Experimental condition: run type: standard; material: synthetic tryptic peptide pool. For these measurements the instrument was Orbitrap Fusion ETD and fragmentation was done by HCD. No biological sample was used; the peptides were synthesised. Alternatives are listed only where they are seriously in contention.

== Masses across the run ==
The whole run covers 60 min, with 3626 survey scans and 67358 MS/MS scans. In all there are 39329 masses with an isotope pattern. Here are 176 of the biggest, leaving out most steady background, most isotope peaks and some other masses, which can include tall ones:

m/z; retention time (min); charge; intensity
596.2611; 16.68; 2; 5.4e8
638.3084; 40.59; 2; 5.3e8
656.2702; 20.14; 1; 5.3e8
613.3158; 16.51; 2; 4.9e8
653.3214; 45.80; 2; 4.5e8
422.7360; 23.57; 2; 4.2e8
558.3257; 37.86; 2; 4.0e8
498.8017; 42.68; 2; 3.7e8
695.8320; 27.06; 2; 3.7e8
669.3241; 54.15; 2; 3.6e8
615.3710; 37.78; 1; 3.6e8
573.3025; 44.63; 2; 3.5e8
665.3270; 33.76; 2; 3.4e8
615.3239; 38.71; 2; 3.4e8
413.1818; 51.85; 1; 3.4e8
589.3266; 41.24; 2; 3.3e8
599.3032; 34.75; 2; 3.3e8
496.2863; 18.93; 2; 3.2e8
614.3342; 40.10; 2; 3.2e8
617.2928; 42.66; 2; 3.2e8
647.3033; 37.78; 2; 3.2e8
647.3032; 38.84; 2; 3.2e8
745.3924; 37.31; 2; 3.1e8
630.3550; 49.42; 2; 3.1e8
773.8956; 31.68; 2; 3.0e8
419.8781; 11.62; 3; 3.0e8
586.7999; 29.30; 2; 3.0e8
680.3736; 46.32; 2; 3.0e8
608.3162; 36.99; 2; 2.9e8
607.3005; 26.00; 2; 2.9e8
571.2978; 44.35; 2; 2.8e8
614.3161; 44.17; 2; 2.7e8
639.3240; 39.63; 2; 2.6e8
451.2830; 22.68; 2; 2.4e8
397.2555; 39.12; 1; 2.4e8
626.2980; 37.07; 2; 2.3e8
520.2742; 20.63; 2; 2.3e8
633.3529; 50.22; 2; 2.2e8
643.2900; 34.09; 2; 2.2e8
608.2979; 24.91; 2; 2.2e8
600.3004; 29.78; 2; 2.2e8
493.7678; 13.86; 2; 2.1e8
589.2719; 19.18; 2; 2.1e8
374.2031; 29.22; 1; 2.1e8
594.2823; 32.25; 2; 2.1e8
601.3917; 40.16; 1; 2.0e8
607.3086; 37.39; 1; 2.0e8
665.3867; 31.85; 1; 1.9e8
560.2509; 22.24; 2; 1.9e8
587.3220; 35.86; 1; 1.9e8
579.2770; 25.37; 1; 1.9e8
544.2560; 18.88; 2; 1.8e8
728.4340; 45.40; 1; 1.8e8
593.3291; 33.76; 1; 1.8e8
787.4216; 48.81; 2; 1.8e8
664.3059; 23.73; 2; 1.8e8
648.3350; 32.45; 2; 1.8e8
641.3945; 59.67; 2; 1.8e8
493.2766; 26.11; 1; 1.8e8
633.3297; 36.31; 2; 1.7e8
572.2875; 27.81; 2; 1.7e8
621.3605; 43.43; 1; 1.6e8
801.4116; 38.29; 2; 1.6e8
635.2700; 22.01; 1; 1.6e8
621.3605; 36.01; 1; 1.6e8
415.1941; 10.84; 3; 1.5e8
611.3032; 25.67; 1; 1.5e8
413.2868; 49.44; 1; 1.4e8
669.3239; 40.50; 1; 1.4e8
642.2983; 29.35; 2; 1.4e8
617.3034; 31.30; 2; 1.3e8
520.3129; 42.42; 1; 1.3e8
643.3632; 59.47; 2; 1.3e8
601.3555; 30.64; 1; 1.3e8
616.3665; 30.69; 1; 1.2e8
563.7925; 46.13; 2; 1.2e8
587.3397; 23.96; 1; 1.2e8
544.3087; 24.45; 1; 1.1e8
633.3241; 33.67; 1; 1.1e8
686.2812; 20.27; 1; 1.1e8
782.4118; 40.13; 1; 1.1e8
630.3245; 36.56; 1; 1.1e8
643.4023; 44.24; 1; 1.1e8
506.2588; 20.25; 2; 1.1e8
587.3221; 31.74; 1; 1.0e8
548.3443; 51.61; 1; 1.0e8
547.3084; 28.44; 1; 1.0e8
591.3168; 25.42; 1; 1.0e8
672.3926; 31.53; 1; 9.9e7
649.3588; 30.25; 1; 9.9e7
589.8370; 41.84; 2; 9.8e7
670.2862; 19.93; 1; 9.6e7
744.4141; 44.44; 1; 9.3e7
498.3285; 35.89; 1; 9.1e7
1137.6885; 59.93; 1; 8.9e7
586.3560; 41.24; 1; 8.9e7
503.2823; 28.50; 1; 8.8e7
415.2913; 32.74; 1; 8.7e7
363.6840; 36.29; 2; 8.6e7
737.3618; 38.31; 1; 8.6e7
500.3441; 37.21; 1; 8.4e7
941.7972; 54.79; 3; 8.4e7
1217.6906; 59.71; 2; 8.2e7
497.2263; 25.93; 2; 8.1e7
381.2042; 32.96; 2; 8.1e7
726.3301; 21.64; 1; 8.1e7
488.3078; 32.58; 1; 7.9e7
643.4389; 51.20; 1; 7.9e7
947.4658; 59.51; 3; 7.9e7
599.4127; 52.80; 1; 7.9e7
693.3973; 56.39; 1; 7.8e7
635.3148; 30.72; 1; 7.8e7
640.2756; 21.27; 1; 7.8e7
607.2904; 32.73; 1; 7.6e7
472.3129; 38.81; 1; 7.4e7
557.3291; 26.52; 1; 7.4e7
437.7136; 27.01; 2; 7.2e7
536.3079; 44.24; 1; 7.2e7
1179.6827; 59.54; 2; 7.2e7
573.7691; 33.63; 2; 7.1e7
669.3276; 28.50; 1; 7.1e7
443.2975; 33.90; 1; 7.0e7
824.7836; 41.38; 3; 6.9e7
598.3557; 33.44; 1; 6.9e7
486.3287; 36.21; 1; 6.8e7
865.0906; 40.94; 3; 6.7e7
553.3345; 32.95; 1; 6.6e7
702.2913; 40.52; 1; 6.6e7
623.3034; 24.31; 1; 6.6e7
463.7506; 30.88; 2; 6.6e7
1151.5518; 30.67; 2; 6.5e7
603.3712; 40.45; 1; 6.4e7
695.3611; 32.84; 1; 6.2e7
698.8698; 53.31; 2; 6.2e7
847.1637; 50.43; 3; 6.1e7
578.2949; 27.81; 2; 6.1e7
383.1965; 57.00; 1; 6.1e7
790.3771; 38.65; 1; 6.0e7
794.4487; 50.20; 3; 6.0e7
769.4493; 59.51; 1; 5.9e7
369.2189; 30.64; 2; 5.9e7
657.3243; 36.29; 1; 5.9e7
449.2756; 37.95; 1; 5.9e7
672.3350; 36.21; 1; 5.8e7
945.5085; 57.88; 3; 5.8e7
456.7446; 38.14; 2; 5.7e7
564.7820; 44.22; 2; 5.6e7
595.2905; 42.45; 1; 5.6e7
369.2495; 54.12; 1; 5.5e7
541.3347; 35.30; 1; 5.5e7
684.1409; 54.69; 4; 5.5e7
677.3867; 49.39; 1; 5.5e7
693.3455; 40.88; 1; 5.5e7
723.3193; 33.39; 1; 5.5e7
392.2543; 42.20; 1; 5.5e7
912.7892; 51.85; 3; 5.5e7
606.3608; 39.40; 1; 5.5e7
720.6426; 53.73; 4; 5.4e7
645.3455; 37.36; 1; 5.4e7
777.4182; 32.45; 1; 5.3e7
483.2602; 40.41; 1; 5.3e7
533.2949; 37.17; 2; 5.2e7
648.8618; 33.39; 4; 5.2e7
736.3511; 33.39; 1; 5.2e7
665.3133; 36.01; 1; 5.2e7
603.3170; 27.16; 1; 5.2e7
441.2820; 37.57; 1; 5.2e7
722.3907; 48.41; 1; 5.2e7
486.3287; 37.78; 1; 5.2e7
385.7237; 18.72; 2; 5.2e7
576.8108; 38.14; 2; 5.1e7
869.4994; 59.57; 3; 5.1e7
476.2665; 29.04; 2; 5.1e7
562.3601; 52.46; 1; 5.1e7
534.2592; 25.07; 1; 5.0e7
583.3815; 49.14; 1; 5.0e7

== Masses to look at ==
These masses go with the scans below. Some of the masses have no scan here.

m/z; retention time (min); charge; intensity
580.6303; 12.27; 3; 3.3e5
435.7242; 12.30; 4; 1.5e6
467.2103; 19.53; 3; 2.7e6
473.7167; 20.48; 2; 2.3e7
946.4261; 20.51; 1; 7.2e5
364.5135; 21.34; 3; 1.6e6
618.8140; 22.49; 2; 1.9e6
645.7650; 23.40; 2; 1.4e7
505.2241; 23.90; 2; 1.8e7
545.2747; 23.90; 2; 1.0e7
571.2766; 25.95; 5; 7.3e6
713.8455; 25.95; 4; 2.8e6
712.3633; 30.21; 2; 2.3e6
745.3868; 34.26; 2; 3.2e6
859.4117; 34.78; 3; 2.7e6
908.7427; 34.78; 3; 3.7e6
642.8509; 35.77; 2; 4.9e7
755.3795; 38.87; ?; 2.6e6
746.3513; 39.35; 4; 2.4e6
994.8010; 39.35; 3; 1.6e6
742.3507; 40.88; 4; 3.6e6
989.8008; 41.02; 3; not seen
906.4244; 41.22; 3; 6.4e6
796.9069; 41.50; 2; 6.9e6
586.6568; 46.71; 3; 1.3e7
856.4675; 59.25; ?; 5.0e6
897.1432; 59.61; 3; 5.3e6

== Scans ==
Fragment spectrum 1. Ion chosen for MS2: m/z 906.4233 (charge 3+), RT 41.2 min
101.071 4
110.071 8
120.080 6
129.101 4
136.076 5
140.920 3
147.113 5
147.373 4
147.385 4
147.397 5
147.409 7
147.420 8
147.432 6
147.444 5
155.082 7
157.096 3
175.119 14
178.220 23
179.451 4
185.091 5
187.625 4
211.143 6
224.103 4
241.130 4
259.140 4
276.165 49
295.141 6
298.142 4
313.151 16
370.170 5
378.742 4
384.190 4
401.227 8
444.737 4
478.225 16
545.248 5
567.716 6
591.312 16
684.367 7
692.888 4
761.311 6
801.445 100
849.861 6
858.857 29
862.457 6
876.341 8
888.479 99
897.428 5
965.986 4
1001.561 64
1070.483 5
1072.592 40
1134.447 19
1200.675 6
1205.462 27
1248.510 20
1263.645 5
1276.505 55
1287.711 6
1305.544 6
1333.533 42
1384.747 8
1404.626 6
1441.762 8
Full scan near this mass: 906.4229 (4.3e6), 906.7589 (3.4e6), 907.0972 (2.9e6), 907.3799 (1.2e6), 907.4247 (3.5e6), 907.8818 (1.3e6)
Interpretation: DRWSSEDEEAAGPSQALSPLLSDTR - 99%
Assignments:
175.12  y(1)
276.17  y(2)
478.23  y(4)
591.31  y(5)
801.45  y(7)
401.23  y(7)(2+)
888.48  y(8)
444.74  y(8)(2+)
1001.56  y(9)
1072.59  y(10)
1200.68  y(11)
1287.71  y(12)
1384.75  y(13)
692.89  y(13)(2+)
1441.76  y(14)
545.25  b(4)
761.31  b(6)
876.34  b(7)
1134.45  b(9)
567.72  b(9)(2+)
1205.46  b(10)
1276.51  b(11)
1333.53  b(12)
858.86  b(16)(2+)
259.14  y(2)-NH3
684.37  y(13)-NH3(2+)
849.86  b(16)-H2O(2+)
1248.51  a(11)
1305.54  a(12)
155.08  internal-GP
157.10  internal-PS-CO
185.09  internal-PS
211.14  internal-PL
295.14  internal-PSQ-H2O
313.15  internal-PSQ
370.17  internal-GPSQ
384.19  internal-PSQA
101.07  Imm-Q

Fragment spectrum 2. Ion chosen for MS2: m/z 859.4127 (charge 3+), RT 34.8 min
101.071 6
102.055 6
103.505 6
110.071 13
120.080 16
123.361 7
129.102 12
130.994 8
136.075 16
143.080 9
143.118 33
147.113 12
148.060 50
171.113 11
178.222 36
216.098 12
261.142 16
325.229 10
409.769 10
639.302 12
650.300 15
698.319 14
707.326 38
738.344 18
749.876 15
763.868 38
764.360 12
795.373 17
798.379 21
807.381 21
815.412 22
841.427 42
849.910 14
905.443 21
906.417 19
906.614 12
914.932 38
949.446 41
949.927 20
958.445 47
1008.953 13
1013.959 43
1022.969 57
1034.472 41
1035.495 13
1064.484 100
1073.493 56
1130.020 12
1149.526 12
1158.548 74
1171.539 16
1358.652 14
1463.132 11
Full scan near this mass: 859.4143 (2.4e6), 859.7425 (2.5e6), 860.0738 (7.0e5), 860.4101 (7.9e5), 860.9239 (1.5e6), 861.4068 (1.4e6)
Interpretation: ERLDYVEEHQNLSTNSETLGIE - 99%
Assignments:
148.06  y(1)
261.14  y(2)
764.36  y(20)(3+)
905.44  b(7)
1034.47  b(8)
1171.54  b(9)
650.30  b(10)(2+)
707.33  b(11)(2+)
763.87  b(12)(2+)
807.38  b(13)(2+)
914.93  b(15)(2+)
958.45  b(16)(2+)
1022.97  b(17)(2+)
1073.49  b(18)(2+)
1130.02  b(19)(2+)
1158.55  b(20)(2+)
698.32  b(11)-H2O(2+)
798.38  b(13)-H2O(2+)
906.42  b(15)-NH3(2+)
949.45  b(16)-H2O(2+)
949.93  b(16)-NH3(2+)
1013.96  b(17)-H2O(2+)
1064.48  b(18)-H2O(2+)
1149.53  b(20)-H2O(2+)
102.06  a(1)
143.12  internal-LG-CO
171.11  internal-LG
216.10  internal-TN
101.07  Imm-Q
110.07  Imm-H
136.08  Imm-Y

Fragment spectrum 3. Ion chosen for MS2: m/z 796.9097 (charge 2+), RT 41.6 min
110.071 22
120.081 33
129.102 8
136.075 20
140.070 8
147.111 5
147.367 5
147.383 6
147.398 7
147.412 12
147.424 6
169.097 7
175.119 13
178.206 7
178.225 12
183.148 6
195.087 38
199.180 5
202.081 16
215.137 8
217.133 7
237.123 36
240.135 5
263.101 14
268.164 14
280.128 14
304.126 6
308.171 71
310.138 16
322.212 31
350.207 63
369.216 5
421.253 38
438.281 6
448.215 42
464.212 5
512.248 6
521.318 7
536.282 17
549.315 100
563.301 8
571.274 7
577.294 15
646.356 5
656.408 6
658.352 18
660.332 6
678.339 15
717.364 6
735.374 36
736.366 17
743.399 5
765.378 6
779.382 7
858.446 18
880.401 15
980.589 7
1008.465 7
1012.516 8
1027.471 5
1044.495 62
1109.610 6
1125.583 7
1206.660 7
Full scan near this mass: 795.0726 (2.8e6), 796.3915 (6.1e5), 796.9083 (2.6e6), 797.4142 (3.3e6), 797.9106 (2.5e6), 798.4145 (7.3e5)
Interpretation: GHLLQPPDPGLTSNF - 99%
Assignments:
280.13  y(2)
735.37  y(7)
1044.50  y(10)
195.09  b(2)
308.17  b(3)
421.25  b(4)
549.32  b(5)
646.36  b(6)
858.45  b(8)
1012.52  b(10)
1125.58  b(11)
563.30  b(11)(2+)
263.10  y(2)-NH3
717.36  y(7)-H2O
1027.47  y(10)-NH3
521.32  a(5)
202.08  internal-SN
215.14  internal-LT
268.16  internal-PGL
310.14  internal-PPD
369.22  internal-PGLT
464.21  internal-PPDPG
577.29  internal-PPDPGL
110.07  Imm-H
120.08  Imm-F
736.37  y(7) iso1

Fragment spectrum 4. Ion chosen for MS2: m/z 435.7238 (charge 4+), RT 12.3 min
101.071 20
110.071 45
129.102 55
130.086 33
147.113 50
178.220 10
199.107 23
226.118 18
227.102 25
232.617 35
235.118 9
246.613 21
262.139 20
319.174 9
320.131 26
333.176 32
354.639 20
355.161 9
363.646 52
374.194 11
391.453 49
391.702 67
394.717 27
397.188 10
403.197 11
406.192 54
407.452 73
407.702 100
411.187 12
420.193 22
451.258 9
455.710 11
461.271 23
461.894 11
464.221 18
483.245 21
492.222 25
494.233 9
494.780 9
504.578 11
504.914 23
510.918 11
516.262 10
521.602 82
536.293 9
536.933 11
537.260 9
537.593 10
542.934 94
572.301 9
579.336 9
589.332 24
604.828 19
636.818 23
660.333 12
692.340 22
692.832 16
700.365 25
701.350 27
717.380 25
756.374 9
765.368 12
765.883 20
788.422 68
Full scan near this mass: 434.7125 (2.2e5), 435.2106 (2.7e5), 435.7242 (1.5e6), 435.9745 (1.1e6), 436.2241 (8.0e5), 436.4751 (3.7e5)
Interpretation: LPEQHM[+15.9949]SLAQQKADK - 99%
Assignments:
147.11  y(1)
262.14  y(2)
333.18  y(3)
461.27  y(4)
589.33  y(5)
717.38  y(6)
788.42  y(7)
394.72  y(7)(2+)
451.26  y(8)(2+)
494.78  y(9)(2+)
636.82  y(11)(2+)
765.37  y(13)(2+)
542.93  y(14)(3+)
407.45  y(14)(4+)
420.19  b(7)(2+)
129.10  y(1)-H2O
130.09  y(1)-NH3
572.30  y(5)-NH3
700.37  y(6)-NH3
604.83  y(11)-CH4SO(2+)
692.34  y(12)-NH3(2+)
756.37  y(13)-H2O(2+)
411.19  b(7)-H2O(2+)
355.16  internal-PEQ
492.22  internal-PEQH
101.07  Imm-Q
110.07  Imm-H
407.70  y(14)(4+) iso1
692.83  y(12)-NH3(2+) iso1

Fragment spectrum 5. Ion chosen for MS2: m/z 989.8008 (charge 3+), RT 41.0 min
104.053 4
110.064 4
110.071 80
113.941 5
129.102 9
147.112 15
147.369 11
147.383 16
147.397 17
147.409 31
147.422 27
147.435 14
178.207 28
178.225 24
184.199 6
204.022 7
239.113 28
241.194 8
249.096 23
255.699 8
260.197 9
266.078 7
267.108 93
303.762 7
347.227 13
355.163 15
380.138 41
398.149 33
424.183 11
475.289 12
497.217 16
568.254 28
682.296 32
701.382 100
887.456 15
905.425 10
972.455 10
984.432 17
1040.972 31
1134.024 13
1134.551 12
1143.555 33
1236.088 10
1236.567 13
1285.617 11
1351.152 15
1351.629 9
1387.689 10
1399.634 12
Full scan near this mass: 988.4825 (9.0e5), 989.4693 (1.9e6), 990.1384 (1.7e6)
Interpretation: HEMVANPSVLC[+57.0215]SHFN[+0.9840]QDLWPEQSIK - 55%; else HEMVANPSVLC[+57.0215]SHFNQ[+0.9840]DLWPEQSIK - 35%
Assignments under the best match:
147.11  y(1)
260.20  y(2)
347.23  y(3)
475.29  y(4)
701.38  y(6)
887.46  y(7)
1143.56  y(19)(2+)
1236.09  y(21)(2+)
1285.62  y(22)(2+)
1351.15  y(23)(2+)
267.11  b(2)
398.15  b(3)
497.22  b(4)
568.25  b(5)
682.30  b(6)
984.43  b(17)(2+)
1040.97  b(18)(2+)
129.10  y(1)-H2O
1134.55  y(19)-H2O(2+)
249.10  b(2)-H2O
380.14  b(3)-H2O
239.11  a(2)
355.16  internal-PEQ
104.05  Imm-M
110.07  Imm-H

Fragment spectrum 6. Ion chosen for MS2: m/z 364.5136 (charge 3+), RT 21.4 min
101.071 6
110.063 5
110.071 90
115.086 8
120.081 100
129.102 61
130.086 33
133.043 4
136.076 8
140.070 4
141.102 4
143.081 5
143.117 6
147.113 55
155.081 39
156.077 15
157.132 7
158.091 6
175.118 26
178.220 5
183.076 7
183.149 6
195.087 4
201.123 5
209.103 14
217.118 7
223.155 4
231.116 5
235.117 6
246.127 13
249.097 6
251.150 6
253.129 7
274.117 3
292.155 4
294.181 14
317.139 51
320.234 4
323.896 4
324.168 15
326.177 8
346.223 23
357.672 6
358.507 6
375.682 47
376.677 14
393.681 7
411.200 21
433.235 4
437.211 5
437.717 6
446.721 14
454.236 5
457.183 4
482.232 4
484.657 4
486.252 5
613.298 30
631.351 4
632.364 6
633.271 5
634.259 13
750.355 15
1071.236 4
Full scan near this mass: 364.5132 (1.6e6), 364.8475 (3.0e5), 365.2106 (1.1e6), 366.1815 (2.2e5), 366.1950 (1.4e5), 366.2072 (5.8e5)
Interpretation: QAAAHGDFFK - 99%
Assignments:
147.11  y(1)
294.18  y(2)
613.30  y(5)
750.36  y(6)
375.68  y(6)(2+)
411.20  y(7)(2+)
446.72  y(8)(2+)
482.23  y(9)(2+)
129.10  y(1)-H2O
130.09  y(1)-NH3
437.72  y(8)-H2O(2+)
183.08  b(2)-NH3
253.13  b(3)-H2O
324.17  b(4)-H2O
231.12  b(5)-H2O(2+)
633.27  b(7)-H2O
634.26  b(7)-NH3
317.14  b(7)-H2O(2+)
101.07  a(1)
358.51  parent-H2O(3+)
115.09  internal-AA-CO
143.08  internal-AA
195.09  internal-HG
209.10  internal-AH
457.18  internal-HGDF
110.07  Imm-H
120.08  Imm-F

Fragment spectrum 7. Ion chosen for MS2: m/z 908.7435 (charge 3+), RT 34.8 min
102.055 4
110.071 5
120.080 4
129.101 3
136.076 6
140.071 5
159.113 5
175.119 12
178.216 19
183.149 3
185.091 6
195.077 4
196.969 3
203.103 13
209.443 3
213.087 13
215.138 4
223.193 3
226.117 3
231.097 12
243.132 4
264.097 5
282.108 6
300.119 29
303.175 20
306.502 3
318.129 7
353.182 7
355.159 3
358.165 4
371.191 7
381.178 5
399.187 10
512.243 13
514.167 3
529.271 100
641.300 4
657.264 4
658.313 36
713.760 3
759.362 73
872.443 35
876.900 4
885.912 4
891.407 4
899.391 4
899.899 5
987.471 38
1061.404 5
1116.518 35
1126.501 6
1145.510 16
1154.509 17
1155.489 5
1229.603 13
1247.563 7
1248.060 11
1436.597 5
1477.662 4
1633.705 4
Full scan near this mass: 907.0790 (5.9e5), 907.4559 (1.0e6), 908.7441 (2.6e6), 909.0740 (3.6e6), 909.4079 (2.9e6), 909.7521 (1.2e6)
Interpretation: ETSVGTYESHSTSELEDLTEPEQR - 99%
Assignments:
175.12  y(1)
303.18  y(2)
529.27  y(4)
658.31  y(5)
759.36  y(6)
872.44  y(7)
987.47  y(8)
1116.52  y(9)
1229.60  y(10)
885.91  y(15)(2+)
1154.51  y(20)(2+)
1247.56  y(22)(2+)
231.10  b(2)
318.13  b(3)
512.24  y(4)-NH3
876.90  y(15)-H2O(2+)
1145.51  y(20)-H2O(2+)
213.09  b(2)-H2O
300.12  b(3)-H2O
399.19  b(4)-H2O
102.06  a(1)
203.10  a(2)
215.14  internal-LT
243.13  internal-EL
355.16  internal-PEQ
358.17  internal-LED
110.07  Imm-H
136.08  Imm-Y
1248.06  y(22)(2+) iso1

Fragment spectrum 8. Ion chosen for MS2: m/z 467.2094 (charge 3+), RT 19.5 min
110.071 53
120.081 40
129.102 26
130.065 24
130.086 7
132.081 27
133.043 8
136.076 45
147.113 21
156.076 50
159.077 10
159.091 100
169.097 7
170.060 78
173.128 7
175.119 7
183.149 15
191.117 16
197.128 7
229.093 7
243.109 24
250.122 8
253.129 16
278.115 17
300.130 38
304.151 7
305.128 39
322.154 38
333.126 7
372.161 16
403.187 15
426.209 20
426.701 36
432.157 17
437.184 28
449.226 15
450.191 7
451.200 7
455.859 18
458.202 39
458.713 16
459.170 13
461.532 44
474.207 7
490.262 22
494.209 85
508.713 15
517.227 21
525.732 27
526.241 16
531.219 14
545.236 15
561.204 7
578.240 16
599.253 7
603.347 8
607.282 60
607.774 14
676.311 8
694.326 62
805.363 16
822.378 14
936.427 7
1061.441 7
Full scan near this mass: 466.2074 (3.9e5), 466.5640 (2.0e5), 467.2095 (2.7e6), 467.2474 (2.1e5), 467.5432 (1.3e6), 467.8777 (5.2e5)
Interpretation: WYNNQSLGHGSH - 99%
Assignments:
156.08  y(1)
243.11  y(2)
300.13  y(3)
437.18  y(4)
494.21  y(5)
304.15  y(6)(2+)
694.33  y(7)
822.38  y(8)
936.43  y(9)
525.73  y(10)(2+)
578.24  b(4)
676.31  y(7)-H2O
805.36  y(8)-NH3
403.19  y(8)-NH3(2+)
517.23  y(10)-NH3(2+)
561.20  b(4)-NH3
322.15  a(2)
461.53  parent-NH3(3+)
229.09  internal-NN
250.12  internal-YN-CO
278.12  internal-YN
110.07  Imm-H
136.08  Imm-Y
159.09  Imm-W
526.24  y(10)(2+) iso1

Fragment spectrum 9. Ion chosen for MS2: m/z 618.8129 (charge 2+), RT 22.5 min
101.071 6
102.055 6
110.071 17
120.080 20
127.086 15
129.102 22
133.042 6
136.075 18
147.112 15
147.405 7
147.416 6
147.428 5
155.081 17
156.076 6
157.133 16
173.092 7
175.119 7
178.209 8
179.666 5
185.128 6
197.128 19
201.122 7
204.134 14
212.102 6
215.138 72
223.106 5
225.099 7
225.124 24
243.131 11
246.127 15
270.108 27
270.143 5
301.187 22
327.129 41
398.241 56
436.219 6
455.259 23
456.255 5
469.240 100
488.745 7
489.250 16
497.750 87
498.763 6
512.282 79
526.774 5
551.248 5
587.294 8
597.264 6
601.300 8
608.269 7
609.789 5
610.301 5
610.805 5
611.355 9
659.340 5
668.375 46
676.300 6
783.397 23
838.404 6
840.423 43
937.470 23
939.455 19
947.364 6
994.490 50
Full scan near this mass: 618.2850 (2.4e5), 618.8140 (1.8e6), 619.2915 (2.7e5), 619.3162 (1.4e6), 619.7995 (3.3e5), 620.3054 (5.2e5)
Interpretation: ELGPGDGVGGPPGK - 99%
Assignments:
147.11  y(1)
204.13  y(2)
301.19  y(3)
398.24  y(4)
455.26  y(5)
512.28  y(6)
611.36  y(7)
668.38  y(8)
783.40  y(9)
840.42  y(10)
937.47  y(11)
469.24  y(11)(2+)
994.49  y(12)
497.75  y(12)(2+)
243.13  b(2)
129.10  y(1)-H2O
488.75  y(12)-H2O(2+)
225.12  b(2)-H2O
436.22  b(5)-H2O
551.25  b(6)-H2O
608.27  b(7)-H2O
102.06  a(1)
215.14  a(2)
610.30  parent-NH3(2+)
127.09  internal-GP-CO
155.08  internal-GP
212.10  internal-GPG
270.11  internal-PGD
327.13  internal-GPGD
456.26  y(5) iso1
610.81  parent-NH3(2+) iso1

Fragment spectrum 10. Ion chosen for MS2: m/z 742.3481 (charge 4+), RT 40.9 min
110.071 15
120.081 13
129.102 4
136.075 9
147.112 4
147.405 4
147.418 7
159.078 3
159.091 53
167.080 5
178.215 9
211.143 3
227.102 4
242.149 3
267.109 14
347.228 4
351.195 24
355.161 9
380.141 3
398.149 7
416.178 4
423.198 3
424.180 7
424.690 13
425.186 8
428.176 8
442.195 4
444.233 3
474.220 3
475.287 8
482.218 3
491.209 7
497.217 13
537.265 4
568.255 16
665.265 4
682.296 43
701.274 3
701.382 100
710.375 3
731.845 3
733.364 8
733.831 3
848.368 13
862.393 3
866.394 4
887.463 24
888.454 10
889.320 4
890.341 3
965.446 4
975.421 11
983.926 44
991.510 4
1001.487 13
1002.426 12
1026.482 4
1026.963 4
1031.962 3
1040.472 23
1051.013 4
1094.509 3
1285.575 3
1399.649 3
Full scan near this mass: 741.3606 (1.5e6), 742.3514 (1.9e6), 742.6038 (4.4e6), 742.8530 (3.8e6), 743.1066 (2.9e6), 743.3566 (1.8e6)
Interpretation: HEMVANPSVLC[+57.0215]SHFNQDLWPEQSIK - 90%
Assignments:
147.11  y(1)
347.23  y(3)
475.29  y(4)
701.38  y(6)
351.20  y(6)(2+)
887.46  y(7)
444.23  y(7)(2+)
1001.49  y(16)(2+)
1051.01  y(17)(2+)
267.11  b(2)
398.15  b(3)
497.22  b(4)
568.26  b(5)
682.30  b(6)
965.45  b(9)
862.39  b(15)(2+)
983.93  b(17)(2+)
1040.47  b(18)(2+)
129.10  y(1)-H2O
380.14  b(3)-H2O
665.27  b(6)-NH3
848.37  b(8)-H2O
424.69  b(8)-H2O(2+)
425.19  b(8)-NH3(2+)
474.22  b(9)-H2O(2+)
975.42  b(17)-NH3(2+)
1031.96  b(18)-NH3(2+)
227.10  internal-PE
355.16  internal-PEQ
442.20  internal-PEQS
110.07  Imm-H
120.08  Imm-F
159.09  Imm-W
888.45  y(7) iso1

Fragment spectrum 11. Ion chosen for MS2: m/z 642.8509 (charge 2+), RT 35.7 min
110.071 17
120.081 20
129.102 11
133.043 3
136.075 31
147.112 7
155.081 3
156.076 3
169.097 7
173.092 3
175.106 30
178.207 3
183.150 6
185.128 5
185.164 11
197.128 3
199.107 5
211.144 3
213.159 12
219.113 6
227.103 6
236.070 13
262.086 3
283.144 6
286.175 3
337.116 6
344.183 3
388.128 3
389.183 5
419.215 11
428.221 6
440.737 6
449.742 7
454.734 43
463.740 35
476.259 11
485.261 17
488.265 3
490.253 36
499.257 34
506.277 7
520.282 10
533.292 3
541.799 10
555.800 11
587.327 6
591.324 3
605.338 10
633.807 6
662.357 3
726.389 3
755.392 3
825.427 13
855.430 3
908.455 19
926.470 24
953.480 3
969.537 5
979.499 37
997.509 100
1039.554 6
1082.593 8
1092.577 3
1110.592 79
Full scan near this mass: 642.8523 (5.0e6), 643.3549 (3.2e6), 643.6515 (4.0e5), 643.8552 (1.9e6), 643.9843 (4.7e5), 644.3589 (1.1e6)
Interpretation: APLHSVGYTALVG - 99%
Assignments:
175.11  y(2)
169.10  b(2)
506.28  b(5)
605.34  b(6)
662.36  b(7)
825.43  b(8)
926.47  b(9)
463.74  b(9)(2+)
997.51  b(10)
499.26  b(10)(2+)
1110.59  b(11)
555.80  b(11)(2+)
488.27  b(5)-H2O
587.33  b(6)-H2O
908.46  b(9)-H2O
454.73  b(9)-H2O(2+)
979.50  b(10)-H2O
490.25  b(10)-H2O(2+)
1092.58  b(11)-H2O
1082.59  a(11)
155.08  internal-TA-H2O
173.09  internal-TA
183.15  internal-PL-CO
185.13  internal-AL
185.16  internal-LV-CO
211.14  internal-PL
213.16  internal-LV
286.18  internal-TAL
591.32  internal-PLHSVG
110.07  Imm-H
136.08  Imm-Y

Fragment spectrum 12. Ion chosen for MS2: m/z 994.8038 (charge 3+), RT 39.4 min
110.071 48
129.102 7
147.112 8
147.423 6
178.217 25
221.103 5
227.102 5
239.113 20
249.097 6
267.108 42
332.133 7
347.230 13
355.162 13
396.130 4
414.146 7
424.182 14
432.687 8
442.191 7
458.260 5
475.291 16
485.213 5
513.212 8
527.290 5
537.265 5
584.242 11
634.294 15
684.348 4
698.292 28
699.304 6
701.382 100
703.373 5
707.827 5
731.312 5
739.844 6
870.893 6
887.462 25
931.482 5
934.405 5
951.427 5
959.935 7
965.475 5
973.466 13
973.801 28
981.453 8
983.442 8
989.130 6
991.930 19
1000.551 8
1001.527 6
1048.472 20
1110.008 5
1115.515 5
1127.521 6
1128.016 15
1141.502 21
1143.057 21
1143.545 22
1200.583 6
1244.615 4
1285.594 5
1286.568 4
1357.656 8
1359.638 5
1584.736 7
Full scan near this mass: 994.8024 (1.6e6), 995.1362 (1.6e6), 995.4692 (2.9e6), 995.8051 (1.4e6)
Relative to scan 10, the neutral mass is about 16.03 Da heavier. Recurring here: that scan's b(2), y(1), y(3), y(4), y(6) and y(7). Moved by the same mass, divided by the ion's charge: that scan's b(9) to 981.45, b(17)(2+) to 991.93, b(18)(2+) to 1048.47.
Interpretation: HEM[+15.9949]VANPSVLC[+57.0215]SHFNQDLWPEQSIK - 99%
Assignments:
147.11  y(1)
347.23  y(3)
475.29  y(4)
701.38  y(6)
887.46  y(7)
1000.55  y(8)
1357.66  y(11)
1143.06  y(19)(2+)
267.11  b(2)
414.15  b(3)
513.21  b(4)
584.24  b(5)
698.29  b(6)
981.45  b(9)
739.84  b(13)(2+)
934.41  b(16)(2+)
991.93  b(17)(2+)
1048.47  b(18)(2+)
1141.50  b(19)(2+)
129.10  y(1)-H2O
458.26  y(4)-NH3
684.35  y(6)-NH3
249.10  b(2)-H2O
396.13  b(3)-H2O
634.29  b(6)-CH4SO
432.69  b(8)-H2O(2+)
731.31  b(13)-NH3(2+)
239.11  a(2)
485.21  a(4)
973.47  parent-CH4SO(3+)
989.13  parent-NH3(3+)
227.10  internal-PE
355.16  internal-PEQ
442.19  internal-PEQS
110.07  Imm-H
699.30  b(6) iso1
973.80  parent-CH4SO(3+) iso1
1143.55  y(19)(2+) iso1

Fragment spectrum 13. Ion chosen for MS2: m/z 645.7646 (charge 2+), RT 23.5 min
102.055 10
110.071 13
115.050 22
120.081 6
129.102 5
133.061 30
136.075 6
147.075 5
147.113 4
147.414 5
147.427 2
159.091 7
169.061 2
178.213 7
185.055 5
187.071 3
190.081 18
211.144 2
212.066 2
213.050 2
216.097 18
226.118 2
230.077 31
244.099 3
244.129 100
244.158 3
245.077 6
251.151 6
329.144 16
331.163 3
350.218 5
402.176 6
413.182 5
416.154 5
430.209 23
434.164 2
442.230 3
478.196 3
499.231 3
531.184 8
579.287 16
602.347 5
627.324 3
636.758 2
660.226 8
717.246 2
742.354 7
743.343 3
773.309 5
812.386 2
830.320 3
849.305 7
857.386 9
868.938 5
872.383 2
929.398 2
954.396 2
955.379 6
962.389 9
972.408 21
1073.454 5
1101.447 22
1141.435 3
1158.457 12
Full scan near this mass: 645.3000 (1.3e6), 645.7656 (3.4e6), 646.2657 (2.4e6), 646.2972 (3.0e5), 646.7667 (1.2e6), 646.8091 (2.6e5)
Interpretation: DNVIHYDDEGGG - 99%
Assignments:
133.06  y(2)
190.08  y(3)
849.31  y(8)
962.39  y(9)
230.08  b(2)
329.14  b(3)
442.23  b(4)
579.29  b(5)
742.35  b(6)
857.39  b(7)
972.41  b(8)
1101.45  b(9)
1158.46  b(10)
115.05  y(2)-H2O
212.07  b(2)-H2O
213.05  b(2)-NH3
954.40  b(8)-H2O
955.38  b(8)-NH3
478.20  b(8)-NH3(2+)
1141.44  b(10)-NH3
1073.45  a(9)
636.76  parent-H2O(2+)
169.06  internal-EG-H2O
187.07  internal-EG
245.08  internal-DE
251.15  internal-IH
350.22  internal-VIH
416.15  internal-HYD
531.18  internal-HYDD
102.06  Imm-E
110.07  Imm-H
136.08  Imm-Y

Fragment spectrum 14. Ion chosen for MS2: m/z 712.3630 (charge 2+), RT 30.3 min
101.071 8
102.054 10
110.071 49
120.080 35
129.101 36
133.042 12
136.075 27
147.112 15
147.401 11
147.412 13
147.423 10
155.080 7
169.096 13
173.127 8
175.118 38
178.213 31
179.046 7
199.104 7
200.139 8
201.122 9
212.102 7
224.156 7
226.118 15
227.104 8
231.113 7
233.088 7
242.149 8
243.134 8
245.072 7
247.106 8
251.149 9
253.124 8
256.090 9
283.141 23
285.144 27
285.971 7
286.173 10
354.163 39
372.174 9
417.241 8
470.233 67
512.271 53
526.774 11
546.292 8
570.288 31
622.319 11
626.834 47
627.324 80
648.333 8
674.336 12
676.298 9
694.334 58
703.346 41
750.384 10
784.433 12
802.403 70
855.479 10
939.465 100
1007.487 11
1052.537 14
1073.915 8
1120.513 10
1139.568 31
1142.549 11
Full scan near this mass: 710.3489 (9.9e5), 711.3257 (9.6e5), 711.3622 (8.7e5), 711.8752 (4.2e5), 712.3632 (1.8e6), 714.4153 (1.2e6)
Interpretation: GAPQPGELQELER - 99%
Assignments:
175.12  y(1)
417.24  y(3)
546.29  y(4)
674.34  y(5)
648.33  y(11)(2+)
226.12  b(3)
354.16  b(4)
750.38  b(8)
1007.49  b(10)
1052.54  y(9)-H2O
526.77  y(9)-H2O(2+)
101.07  a(2)
703.35  parent-H2O(2+)
102.05  Imm-E

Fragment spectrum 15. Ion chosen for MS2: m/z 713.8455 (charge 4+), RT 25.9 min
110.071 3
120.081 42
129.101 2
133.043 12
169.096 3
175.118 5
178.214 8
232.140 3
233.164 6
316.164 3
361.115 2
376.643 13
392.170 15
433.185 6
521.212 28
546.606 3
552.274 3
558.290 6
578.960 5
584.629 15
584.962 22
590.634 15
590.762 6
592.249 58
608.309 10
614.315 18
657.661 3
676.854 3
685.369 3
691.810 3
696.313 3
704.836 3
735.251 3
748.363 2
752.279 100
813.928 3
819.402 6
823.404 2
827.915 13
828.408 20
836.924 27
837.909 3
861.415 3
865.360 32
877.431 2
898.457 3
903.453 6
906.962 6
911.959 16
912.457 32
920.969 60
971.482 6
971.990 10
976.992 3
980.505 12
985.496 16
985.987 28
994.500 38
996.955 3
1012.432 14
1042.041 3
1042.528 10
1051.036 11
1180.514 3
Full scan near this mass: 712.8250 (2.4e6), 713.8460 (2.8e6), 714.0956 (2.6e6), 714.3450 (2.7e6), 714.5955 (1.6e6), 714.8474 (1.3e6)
Interpretation: QSSHLSKHLLTHSSEPAFLC[+57.0215]AEC[+57.0215]GR - 90%
Assignments:
175.12  y(1)
232.14  y(2)
392.17  y(3)
521.21  y(4)
592.25  y(5)
752.28  y(6)
376.64  y(6)(2+)
865.36  y(7)
433.19  y(7)(2+)
1012.43  y(8)
1180.51  y(10)
590.76  y(10)(2+)
685.37  b(12)(2+)
836.92  b(15)(2+)
590.63  b(16)(3+)
920.97  b(17)(2+)
614.32  b(17)(3+)
994.50  b(18)(2+)
1051.04  b(19)(2+)
735.25  y(6)-NH3
676.85  b(12)-NH3(2+)
827.92  b(15)-H2O(2+)
828.41  b(15)-NH3(2+)
911.96  b(17)-H2O(2+)
912.46  b(17)-NH3(2+)
985.50  b(18)-H2O(2+)
985.99  b(18)-NH3(2+)
1042.04  b(19)-H2O(2+)
1042.53  b(19)-NH3(2+)
169.10  internal-PA
316.16  internal-PAF
361.12  internal-C[+57.0215]AE
110.07  Imm-H
120.08  Imm-F
133.04  Imm-C(cam)

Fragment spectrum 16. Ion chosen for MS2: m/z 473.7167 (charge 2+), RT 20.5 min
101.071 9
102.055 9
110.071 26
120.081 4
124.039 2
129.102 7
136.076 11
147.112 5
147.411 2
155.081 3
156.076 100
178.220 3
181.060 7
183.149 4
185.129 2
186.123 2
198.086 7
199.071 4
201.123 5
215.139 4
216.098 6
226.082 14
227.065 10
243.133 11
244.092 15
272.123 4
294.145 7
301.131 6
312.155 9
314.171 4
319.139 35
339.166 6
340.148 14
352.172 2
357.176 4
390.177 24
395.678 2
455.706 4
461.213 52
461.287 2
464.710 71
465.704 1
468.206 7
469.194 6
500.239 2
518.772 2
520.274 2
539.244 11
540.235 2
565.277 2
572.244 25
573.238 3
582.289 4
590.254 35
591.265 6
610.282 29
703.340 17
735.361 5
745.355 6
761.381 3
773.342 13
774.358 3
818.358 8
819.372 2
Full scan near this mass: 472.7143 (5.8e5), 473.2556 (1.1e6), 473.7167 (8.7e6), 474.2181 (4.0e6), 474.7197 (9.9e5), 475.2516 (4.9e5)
Interpretation: QDLEAAYH - 99%
Assignments:
156.08  y(1)
319.14  y(2)
390.18  y(3)
461.21  y(4)
590.25  y(5)
703.34  y(6)
352.17  y(6)(2+)
818.36  y(7)
244.09  b(2)
357.18  b(3)
301.13  y(2)-H2O
572.24  y(5)-H2O
226.08  b(2)-H2O
227.07  b(2)-NH3
339.17  b(3)-H2O
340.15  b(3)-NH3
468.21  b(4)-H2O
469.19  b(4)-NH3
539.24  b(5)-H2O
610.28  b(6)-H2O
773.34  b(7)-H2O
101.07  a(1)
216.10  a(2)
464.71  parent-H2O(2+)
215.14  internal-LE-CO
243.13  internal-LE
272.12  internal-EAA
314.17  internal-LEA
102.06  Imm-E
110.07  Imm-H
136.08  Imm-Y
573.24  y(5)-H2O iso1
591.27  y(5) iso1
774.36  b(7)-H2O iso1
819.37  y(7) iso1

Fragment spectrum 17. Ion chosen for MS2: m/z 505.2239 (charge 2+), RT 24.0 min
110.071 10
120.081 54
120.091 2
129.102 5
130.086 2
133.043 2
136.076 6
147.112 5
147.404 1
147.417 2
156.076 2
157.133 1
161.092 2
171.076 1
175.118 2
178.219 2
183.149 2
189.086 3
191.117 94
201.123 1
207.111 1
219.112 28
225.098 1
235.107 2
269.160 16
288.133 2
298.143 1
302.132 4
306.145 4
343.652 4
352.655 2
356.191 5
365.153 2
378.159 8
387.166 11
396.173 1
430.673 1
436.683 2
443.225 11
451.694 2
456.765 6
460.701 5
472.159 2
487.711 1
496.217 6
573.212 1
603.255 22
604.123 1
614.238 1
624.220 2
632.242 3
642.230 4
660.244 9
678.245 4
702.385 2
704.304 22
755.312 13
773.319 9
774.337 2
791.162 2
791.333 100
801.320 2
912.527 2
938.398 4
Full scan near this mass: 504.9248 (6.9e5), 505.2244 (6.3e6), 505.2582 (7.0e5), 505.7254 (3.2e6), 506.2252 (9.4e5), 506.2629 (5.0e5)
Interpretation: AFSTC[+57.0215]SSHI - 70%; else AFSTC[+57.0215]SSHL - 30%
Assignments under the best match:
269.16  y(2)
356.19  y(3)
443.23  y(4)
603.26  y(5)
302.13  y(5)(2+)
704.30  y(6)
352.66  y(6)(2+)
791.33  y(7)
396.17  y(7)(2+)
938.40  y(8)
219.11  b(2)
306.15  b(3)
343.65  y(6)-H2O(2+)
773.32  y(7)-H2O
387.17  y(7)-H2O(2+)
460.70  y(8)-H2O(2+)
288.13  b(3)-H2O
430.67  b(8)-H2O(2+)
191.12  a(2)
496.22  parent-H2O(2+)
161.09  internal-ST-CO
171.08  internal-ST-H2O
189.09  internal-ST
207.11  internal-FS-CO
225.10  internal-SH
235.11  internal-FS
472.16  internal-C[+57.0215]SSH
110.07  Imm-H
120.08  Imm-F
133.04  Imm-C(cam)

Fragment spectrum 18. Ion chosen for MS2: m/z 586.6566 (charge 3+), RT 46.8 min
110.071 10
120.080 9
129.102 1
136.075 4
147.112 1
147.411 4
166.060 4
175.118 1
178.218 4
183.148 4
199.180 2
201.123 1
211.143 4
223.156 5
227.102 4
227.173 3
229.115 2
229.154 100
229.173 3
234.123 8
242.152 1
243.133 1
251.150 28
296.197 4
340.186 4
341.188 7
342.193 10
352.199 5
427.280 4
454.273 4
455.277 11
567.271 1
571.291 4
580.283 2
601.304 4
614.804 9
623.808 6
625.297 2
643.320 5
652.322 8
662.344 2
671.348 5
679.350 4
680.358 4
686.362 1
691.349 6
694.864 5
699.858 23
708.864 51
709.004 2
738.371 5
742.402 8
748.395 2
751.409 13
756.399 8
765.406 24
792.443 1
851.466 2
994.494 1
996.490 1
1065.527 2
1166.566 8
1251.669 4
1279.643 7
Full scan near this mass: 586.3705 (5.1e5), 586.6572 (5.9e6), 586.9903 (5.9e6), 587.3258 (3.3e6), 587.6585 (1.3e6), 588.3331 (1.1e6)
Interpretation: LHTASDLLGNHSLGLPL - 99%
Assignments:
229.15  y(2)
251.15  b(2)
352.20  b(3)
625.30  b(6)
738.37  b(7)
851.47  b(8)
580.28  b(11)(2+)
623.81  b(12)(2+)
680.36  b(13)(2+)
708.86  b(14)(2+)
765.41  b(15)(2+)
211.14  y(2)-H2O
694.86  y(14)-H2O(2+)
571.29  b(11)-H2O(2+)
614.80  b(12)-H2O(2+)
671.35  b(13)-H2O(2+)
699.86  b(14)-H2O(2+)
756.40  b(15)-H2O(2+)
223.16  a(2)
199.18  internal-LL-CO
201.12  internal-SL
227.17  internal-LL
229.12  internal-DL
110.07  Imm-H

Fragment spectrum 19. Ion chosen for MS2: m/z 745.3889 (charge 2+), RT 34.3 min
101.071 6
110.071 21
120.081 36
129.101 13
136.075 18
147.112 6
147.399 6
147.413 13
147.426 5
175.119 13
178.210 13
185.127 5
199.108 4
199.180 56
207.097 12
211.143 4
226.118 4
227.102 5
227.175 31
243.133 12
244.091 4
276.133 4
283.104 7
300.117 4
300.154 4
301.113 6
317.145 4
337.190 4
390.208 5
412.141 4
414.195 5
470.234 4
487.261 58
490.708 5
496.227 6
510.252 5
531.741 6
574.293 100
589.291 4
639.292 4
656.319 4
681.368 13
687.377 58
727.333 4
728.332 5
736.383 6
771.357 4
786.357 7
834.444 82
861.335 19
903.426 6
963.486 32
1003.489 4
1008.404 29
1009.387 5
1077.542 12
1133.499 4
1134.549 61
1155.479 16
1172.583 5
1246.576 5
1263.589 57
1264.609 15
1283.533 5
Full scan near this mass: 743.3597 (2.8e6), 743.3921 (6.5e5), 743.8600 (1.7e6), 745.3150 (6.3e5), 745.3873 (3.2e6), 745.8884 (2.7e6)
Interpretation: LLEGNEFISPQSR - 99%
Assignments:
175.12  y(1)
390.21  y(3)
487.26  y(4)
574.29  y(5)
687.38  y(6)
834.44  y(7)
963.49  y(8)
1134.55  y(10)
1263.59  y(11)
227.18  b(2)
656.32  b(6)
470.23  y(4)-NH3
1246.58  y(11)-NH3
510.25  b(5)-NH3
639.29  b(6)-NH3
786.36  b(7)-NH3
199.18  a(2)
736.38  parent-H2O(2+)
226.12  internal-PQ
243.13  internal-LE
244.09  internal-NE
283.10  internal-EGN-H2O
300.15  internal-LEG
301.11  internal-EGN
414.20  internal-LEGN
101.07  Imm-Q
120.08  Imm-F
1264.61  y(11) iso1

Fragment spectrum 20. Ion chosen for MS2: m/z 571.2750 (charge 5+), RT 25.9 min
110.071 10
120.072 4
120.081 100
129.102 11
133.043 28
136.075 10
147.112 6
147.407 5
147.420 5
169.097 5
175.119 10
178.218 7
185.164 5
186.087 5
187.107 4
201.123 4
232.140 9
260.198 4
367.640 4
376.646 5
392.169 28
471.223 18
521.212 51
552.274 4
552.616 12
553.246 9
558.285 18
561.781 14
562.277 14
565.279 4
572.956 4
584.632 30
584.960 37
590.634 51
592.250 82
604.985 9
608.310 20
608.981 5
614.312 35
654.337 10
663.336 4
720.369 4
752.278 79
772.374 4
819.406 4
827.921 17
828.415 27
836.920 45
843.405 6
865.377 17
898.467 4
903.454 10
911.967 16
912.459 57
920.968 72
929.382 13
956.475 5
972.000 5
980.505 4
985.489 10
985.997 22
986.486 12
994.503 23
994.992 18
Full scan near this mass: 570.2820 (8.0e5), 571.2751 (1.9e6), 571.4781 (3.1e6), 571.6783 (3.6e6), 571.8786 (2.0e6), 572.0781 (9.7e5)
The same neutral mass as scan 15, in a different charge state and at about the same time. Shared peaks include that scan's y(1), y(2), y(3), y(4), y(5), y(6), y(6)(2+) and y(7).
Interpretation: QSSHLSKHLLTHSSEPAFLC[+57.0215]AEC[+57.0215]GR - 90%
Assignments:
175.12  y(1)
232.14  y(2)
392.17  y(3)
521.21  y(4)
592.25  y(5)
752.28  y(6)
376.65  y(6)(2+)
865.38  y(7)
836.92  b(15)(2+)
558.29  b(15)(3+)
590.63  b(16)(3+)
920.97  b(17)(2+)
614.31  b(17)(3+)
994.50  b(18)(2+)
663.34  b(18)(3+)
367.64  y(6)-H2O(2+)
720.37  b(13)-NH3(2+)
827.92  b(15)-H2O(2+)
828.42  b(15)-NH3(2+)
911.97  b(17)-H2O(2+)
912.46  b(17)-NH3(2+)
985.49  b(18)-H2O(2+)
986.00  b(18)-NH3(2+)
169.10  internal-PA
201.12  internal-LS
110.07  Imm-H
120.08  Imm-F
133.04  Imm-C(cam)
986.49  b(18)-NH3(2+) iso1
994.99  b(18)(2+) iso1

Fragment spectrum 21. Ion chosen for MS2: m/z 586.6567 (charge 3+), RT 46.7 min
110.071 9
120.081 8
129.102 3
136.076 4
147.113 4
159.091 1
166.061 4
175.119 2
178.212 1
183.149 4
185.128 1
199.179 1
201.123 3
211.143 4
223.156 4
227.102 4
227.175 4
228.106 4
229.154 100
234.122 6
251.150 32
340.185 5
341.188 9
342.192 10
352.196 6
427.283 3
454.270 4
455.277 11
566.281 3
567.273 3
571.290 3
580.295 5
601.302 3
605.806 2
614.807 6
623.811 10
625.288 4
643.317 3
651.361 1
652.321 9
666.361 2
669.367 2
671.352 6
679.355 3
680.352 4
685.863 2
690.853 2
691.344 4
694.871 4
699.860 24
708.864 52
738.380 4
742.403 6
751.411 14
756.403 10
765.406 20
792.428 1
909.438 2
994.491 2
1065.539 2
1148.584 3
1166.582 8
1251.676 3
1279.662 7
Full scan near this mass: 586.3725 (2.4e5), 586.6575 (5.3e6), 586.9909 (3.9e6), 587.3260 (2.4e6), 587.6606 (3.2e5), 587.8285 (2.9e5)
Same precursor as scan 18 and at about the same time. The peaks in common include scan 18's b(6), b(7), b(11)(2+), b(12)(2+), b(13)(2+), b(14)(2+), b(15)(2+) and y(2).
Interpretation: LHTASDLLGNHSLGLPL - 99%
Assignments:
229.15  y(2)
251.15  b(2)
352.20  b(3)
625.29  b(6)
738.38  b(7)
580.30  b(11)(2+)
623.81  b(12)(2+)
680.35  b(13)(2+)
708.86  b(14)(2+)
765.41  b(15)(2+)
211.14  y(2)-H2O
571.29  b(11)-H2O(2+)
614.81  b(12)-H2O(2+)
671.35  b(13)-H2O(2+)
699.86  b(14)-H2O(2+)
756.40  b(15)-H2O(2+)
223.16  a(2)
199.18  internal-LL-CO
201.12  internal-SL
227.18  internal-LL
110.07  Imm-H

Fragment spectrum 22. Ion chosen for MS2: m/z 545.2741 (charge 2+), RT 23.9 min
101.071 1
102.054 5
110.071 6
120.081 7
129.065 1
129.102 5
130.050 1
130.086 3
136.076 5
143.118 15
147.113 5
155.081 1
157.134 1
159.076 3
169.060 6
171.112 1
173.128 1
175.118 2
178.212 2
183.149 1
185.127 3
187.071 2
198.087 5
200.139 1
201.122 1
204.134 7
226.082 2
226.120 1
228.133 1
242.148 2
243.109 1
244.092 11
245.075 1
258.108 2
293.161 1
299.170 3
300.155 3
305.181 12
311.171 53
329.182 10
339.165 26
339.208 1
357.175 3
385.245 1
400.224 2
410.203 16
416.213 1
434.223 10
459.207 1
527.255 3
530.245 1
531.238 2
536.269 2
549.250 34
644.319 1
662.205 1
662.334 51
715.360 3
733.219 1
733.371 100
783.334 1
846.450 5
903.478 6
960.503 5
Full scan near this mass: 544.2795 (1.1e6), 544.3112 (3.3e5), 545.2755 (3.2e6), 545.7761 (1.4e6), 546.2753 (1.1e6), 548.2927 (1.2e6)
Interpretation: EGGIALDETGK - 99%
Assignments:
147.11  y(1)
204.13  y(2)
305.18  y(3)
434.22  y(4)
549.25  y(5)
662.33  y(6)
733.37  y(7)
846.45  y(8)
903.48  y(9)
960.50  y(10)
187.07  b(2)
244.09  b(3)
357.18  b(4)
129.10  y(1)-H2O
130.09  y(1)-NH3
416.21  y(4)-H2O
531.24  y(5)-H2O
644.32  y(6)-H2O
715.36  y(7)-H2O
169.06  b(2)-H2O
226.08  b(3)-H2O
339.17  b(4)-H2O
410.20  b(5)-H2O
102.05  a(1)
159.08  a(2)
329.18  a(4)
536.27  parent-H2O(2+)
143.12  internal-GI-CO
157.13  internal-IA-CO
171.11  internal-GI
185.13  internal-IA
228.13  internal-GGI
242.15  internal-GIA
245.08  internal-DE
299.17  internal-GGIA
300.16  internal-ALD
459.21  internal-LDET

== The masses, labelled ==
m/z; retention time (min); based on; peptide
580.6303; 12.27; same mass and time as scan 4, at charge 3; LPEQHM[+15.9949]SLAQQKADK
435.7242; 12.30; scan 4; LPEQHM[+15.9949]SLAQQKADK
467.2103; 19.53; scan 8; WYNNQSLGHGSH
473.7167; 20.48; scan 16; QDLEAAYH
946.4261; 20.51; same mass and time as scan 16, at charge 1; QDLEAAYH
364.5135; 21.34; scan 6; QAAAHGDFFK
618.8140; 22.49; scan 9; ELGPGDGVGGPPGK
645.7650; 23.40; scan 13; DNVIHYDDEGGG
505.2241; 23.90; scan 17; AFSTC[+57.0215]SSHI (I or L uncertain)
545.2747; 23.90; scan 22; EGGIALDETGK
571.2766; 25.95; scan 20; QSSHLSKHLLTHSSEPAFLC[+57.0215]AEC[+57.0215]GR
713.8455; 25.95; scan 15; QSSHLSKHLLTHSSEPAFLC[+57.0215]AEC[+57.0215]GR
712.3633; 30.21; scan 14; GAPQPGELQELER
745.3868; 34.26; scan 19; LLEGNEFISPQSR
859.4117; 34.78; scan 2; ERLDYVEEHQNLSTNSETLGIE
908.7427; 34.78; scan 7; ETSVGTYESHSTSELEDLTEPEQR
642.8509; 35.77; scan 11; APLHSVGYTALVG
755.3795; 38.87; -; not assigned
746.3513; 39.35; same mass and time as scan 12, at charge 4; HEM[+15.9949]VANPSVLC[+57.0215]SHFNQDLWPEQSIK
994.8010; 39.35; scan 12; HEM[+15.9949]VANPSVLC[+57.0215]SHFNQDLWPEQSIK
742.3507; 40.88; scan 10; HEMVANPSVLC[+57.0215]SHFNQDLWPEQSIK
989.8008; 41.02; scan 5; HEMVANPSVLC[+57.0215]SHFN[+0.9840]QDLWPEQSIK (site uncertain)
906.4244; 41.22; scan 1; DRWSSEDEEAAGPSQALSPLLSDTR
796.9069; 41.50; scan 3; GHLLQPPDPGLTSNF
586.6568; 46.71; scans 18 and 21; LHTASDLLGNHSLGLPL
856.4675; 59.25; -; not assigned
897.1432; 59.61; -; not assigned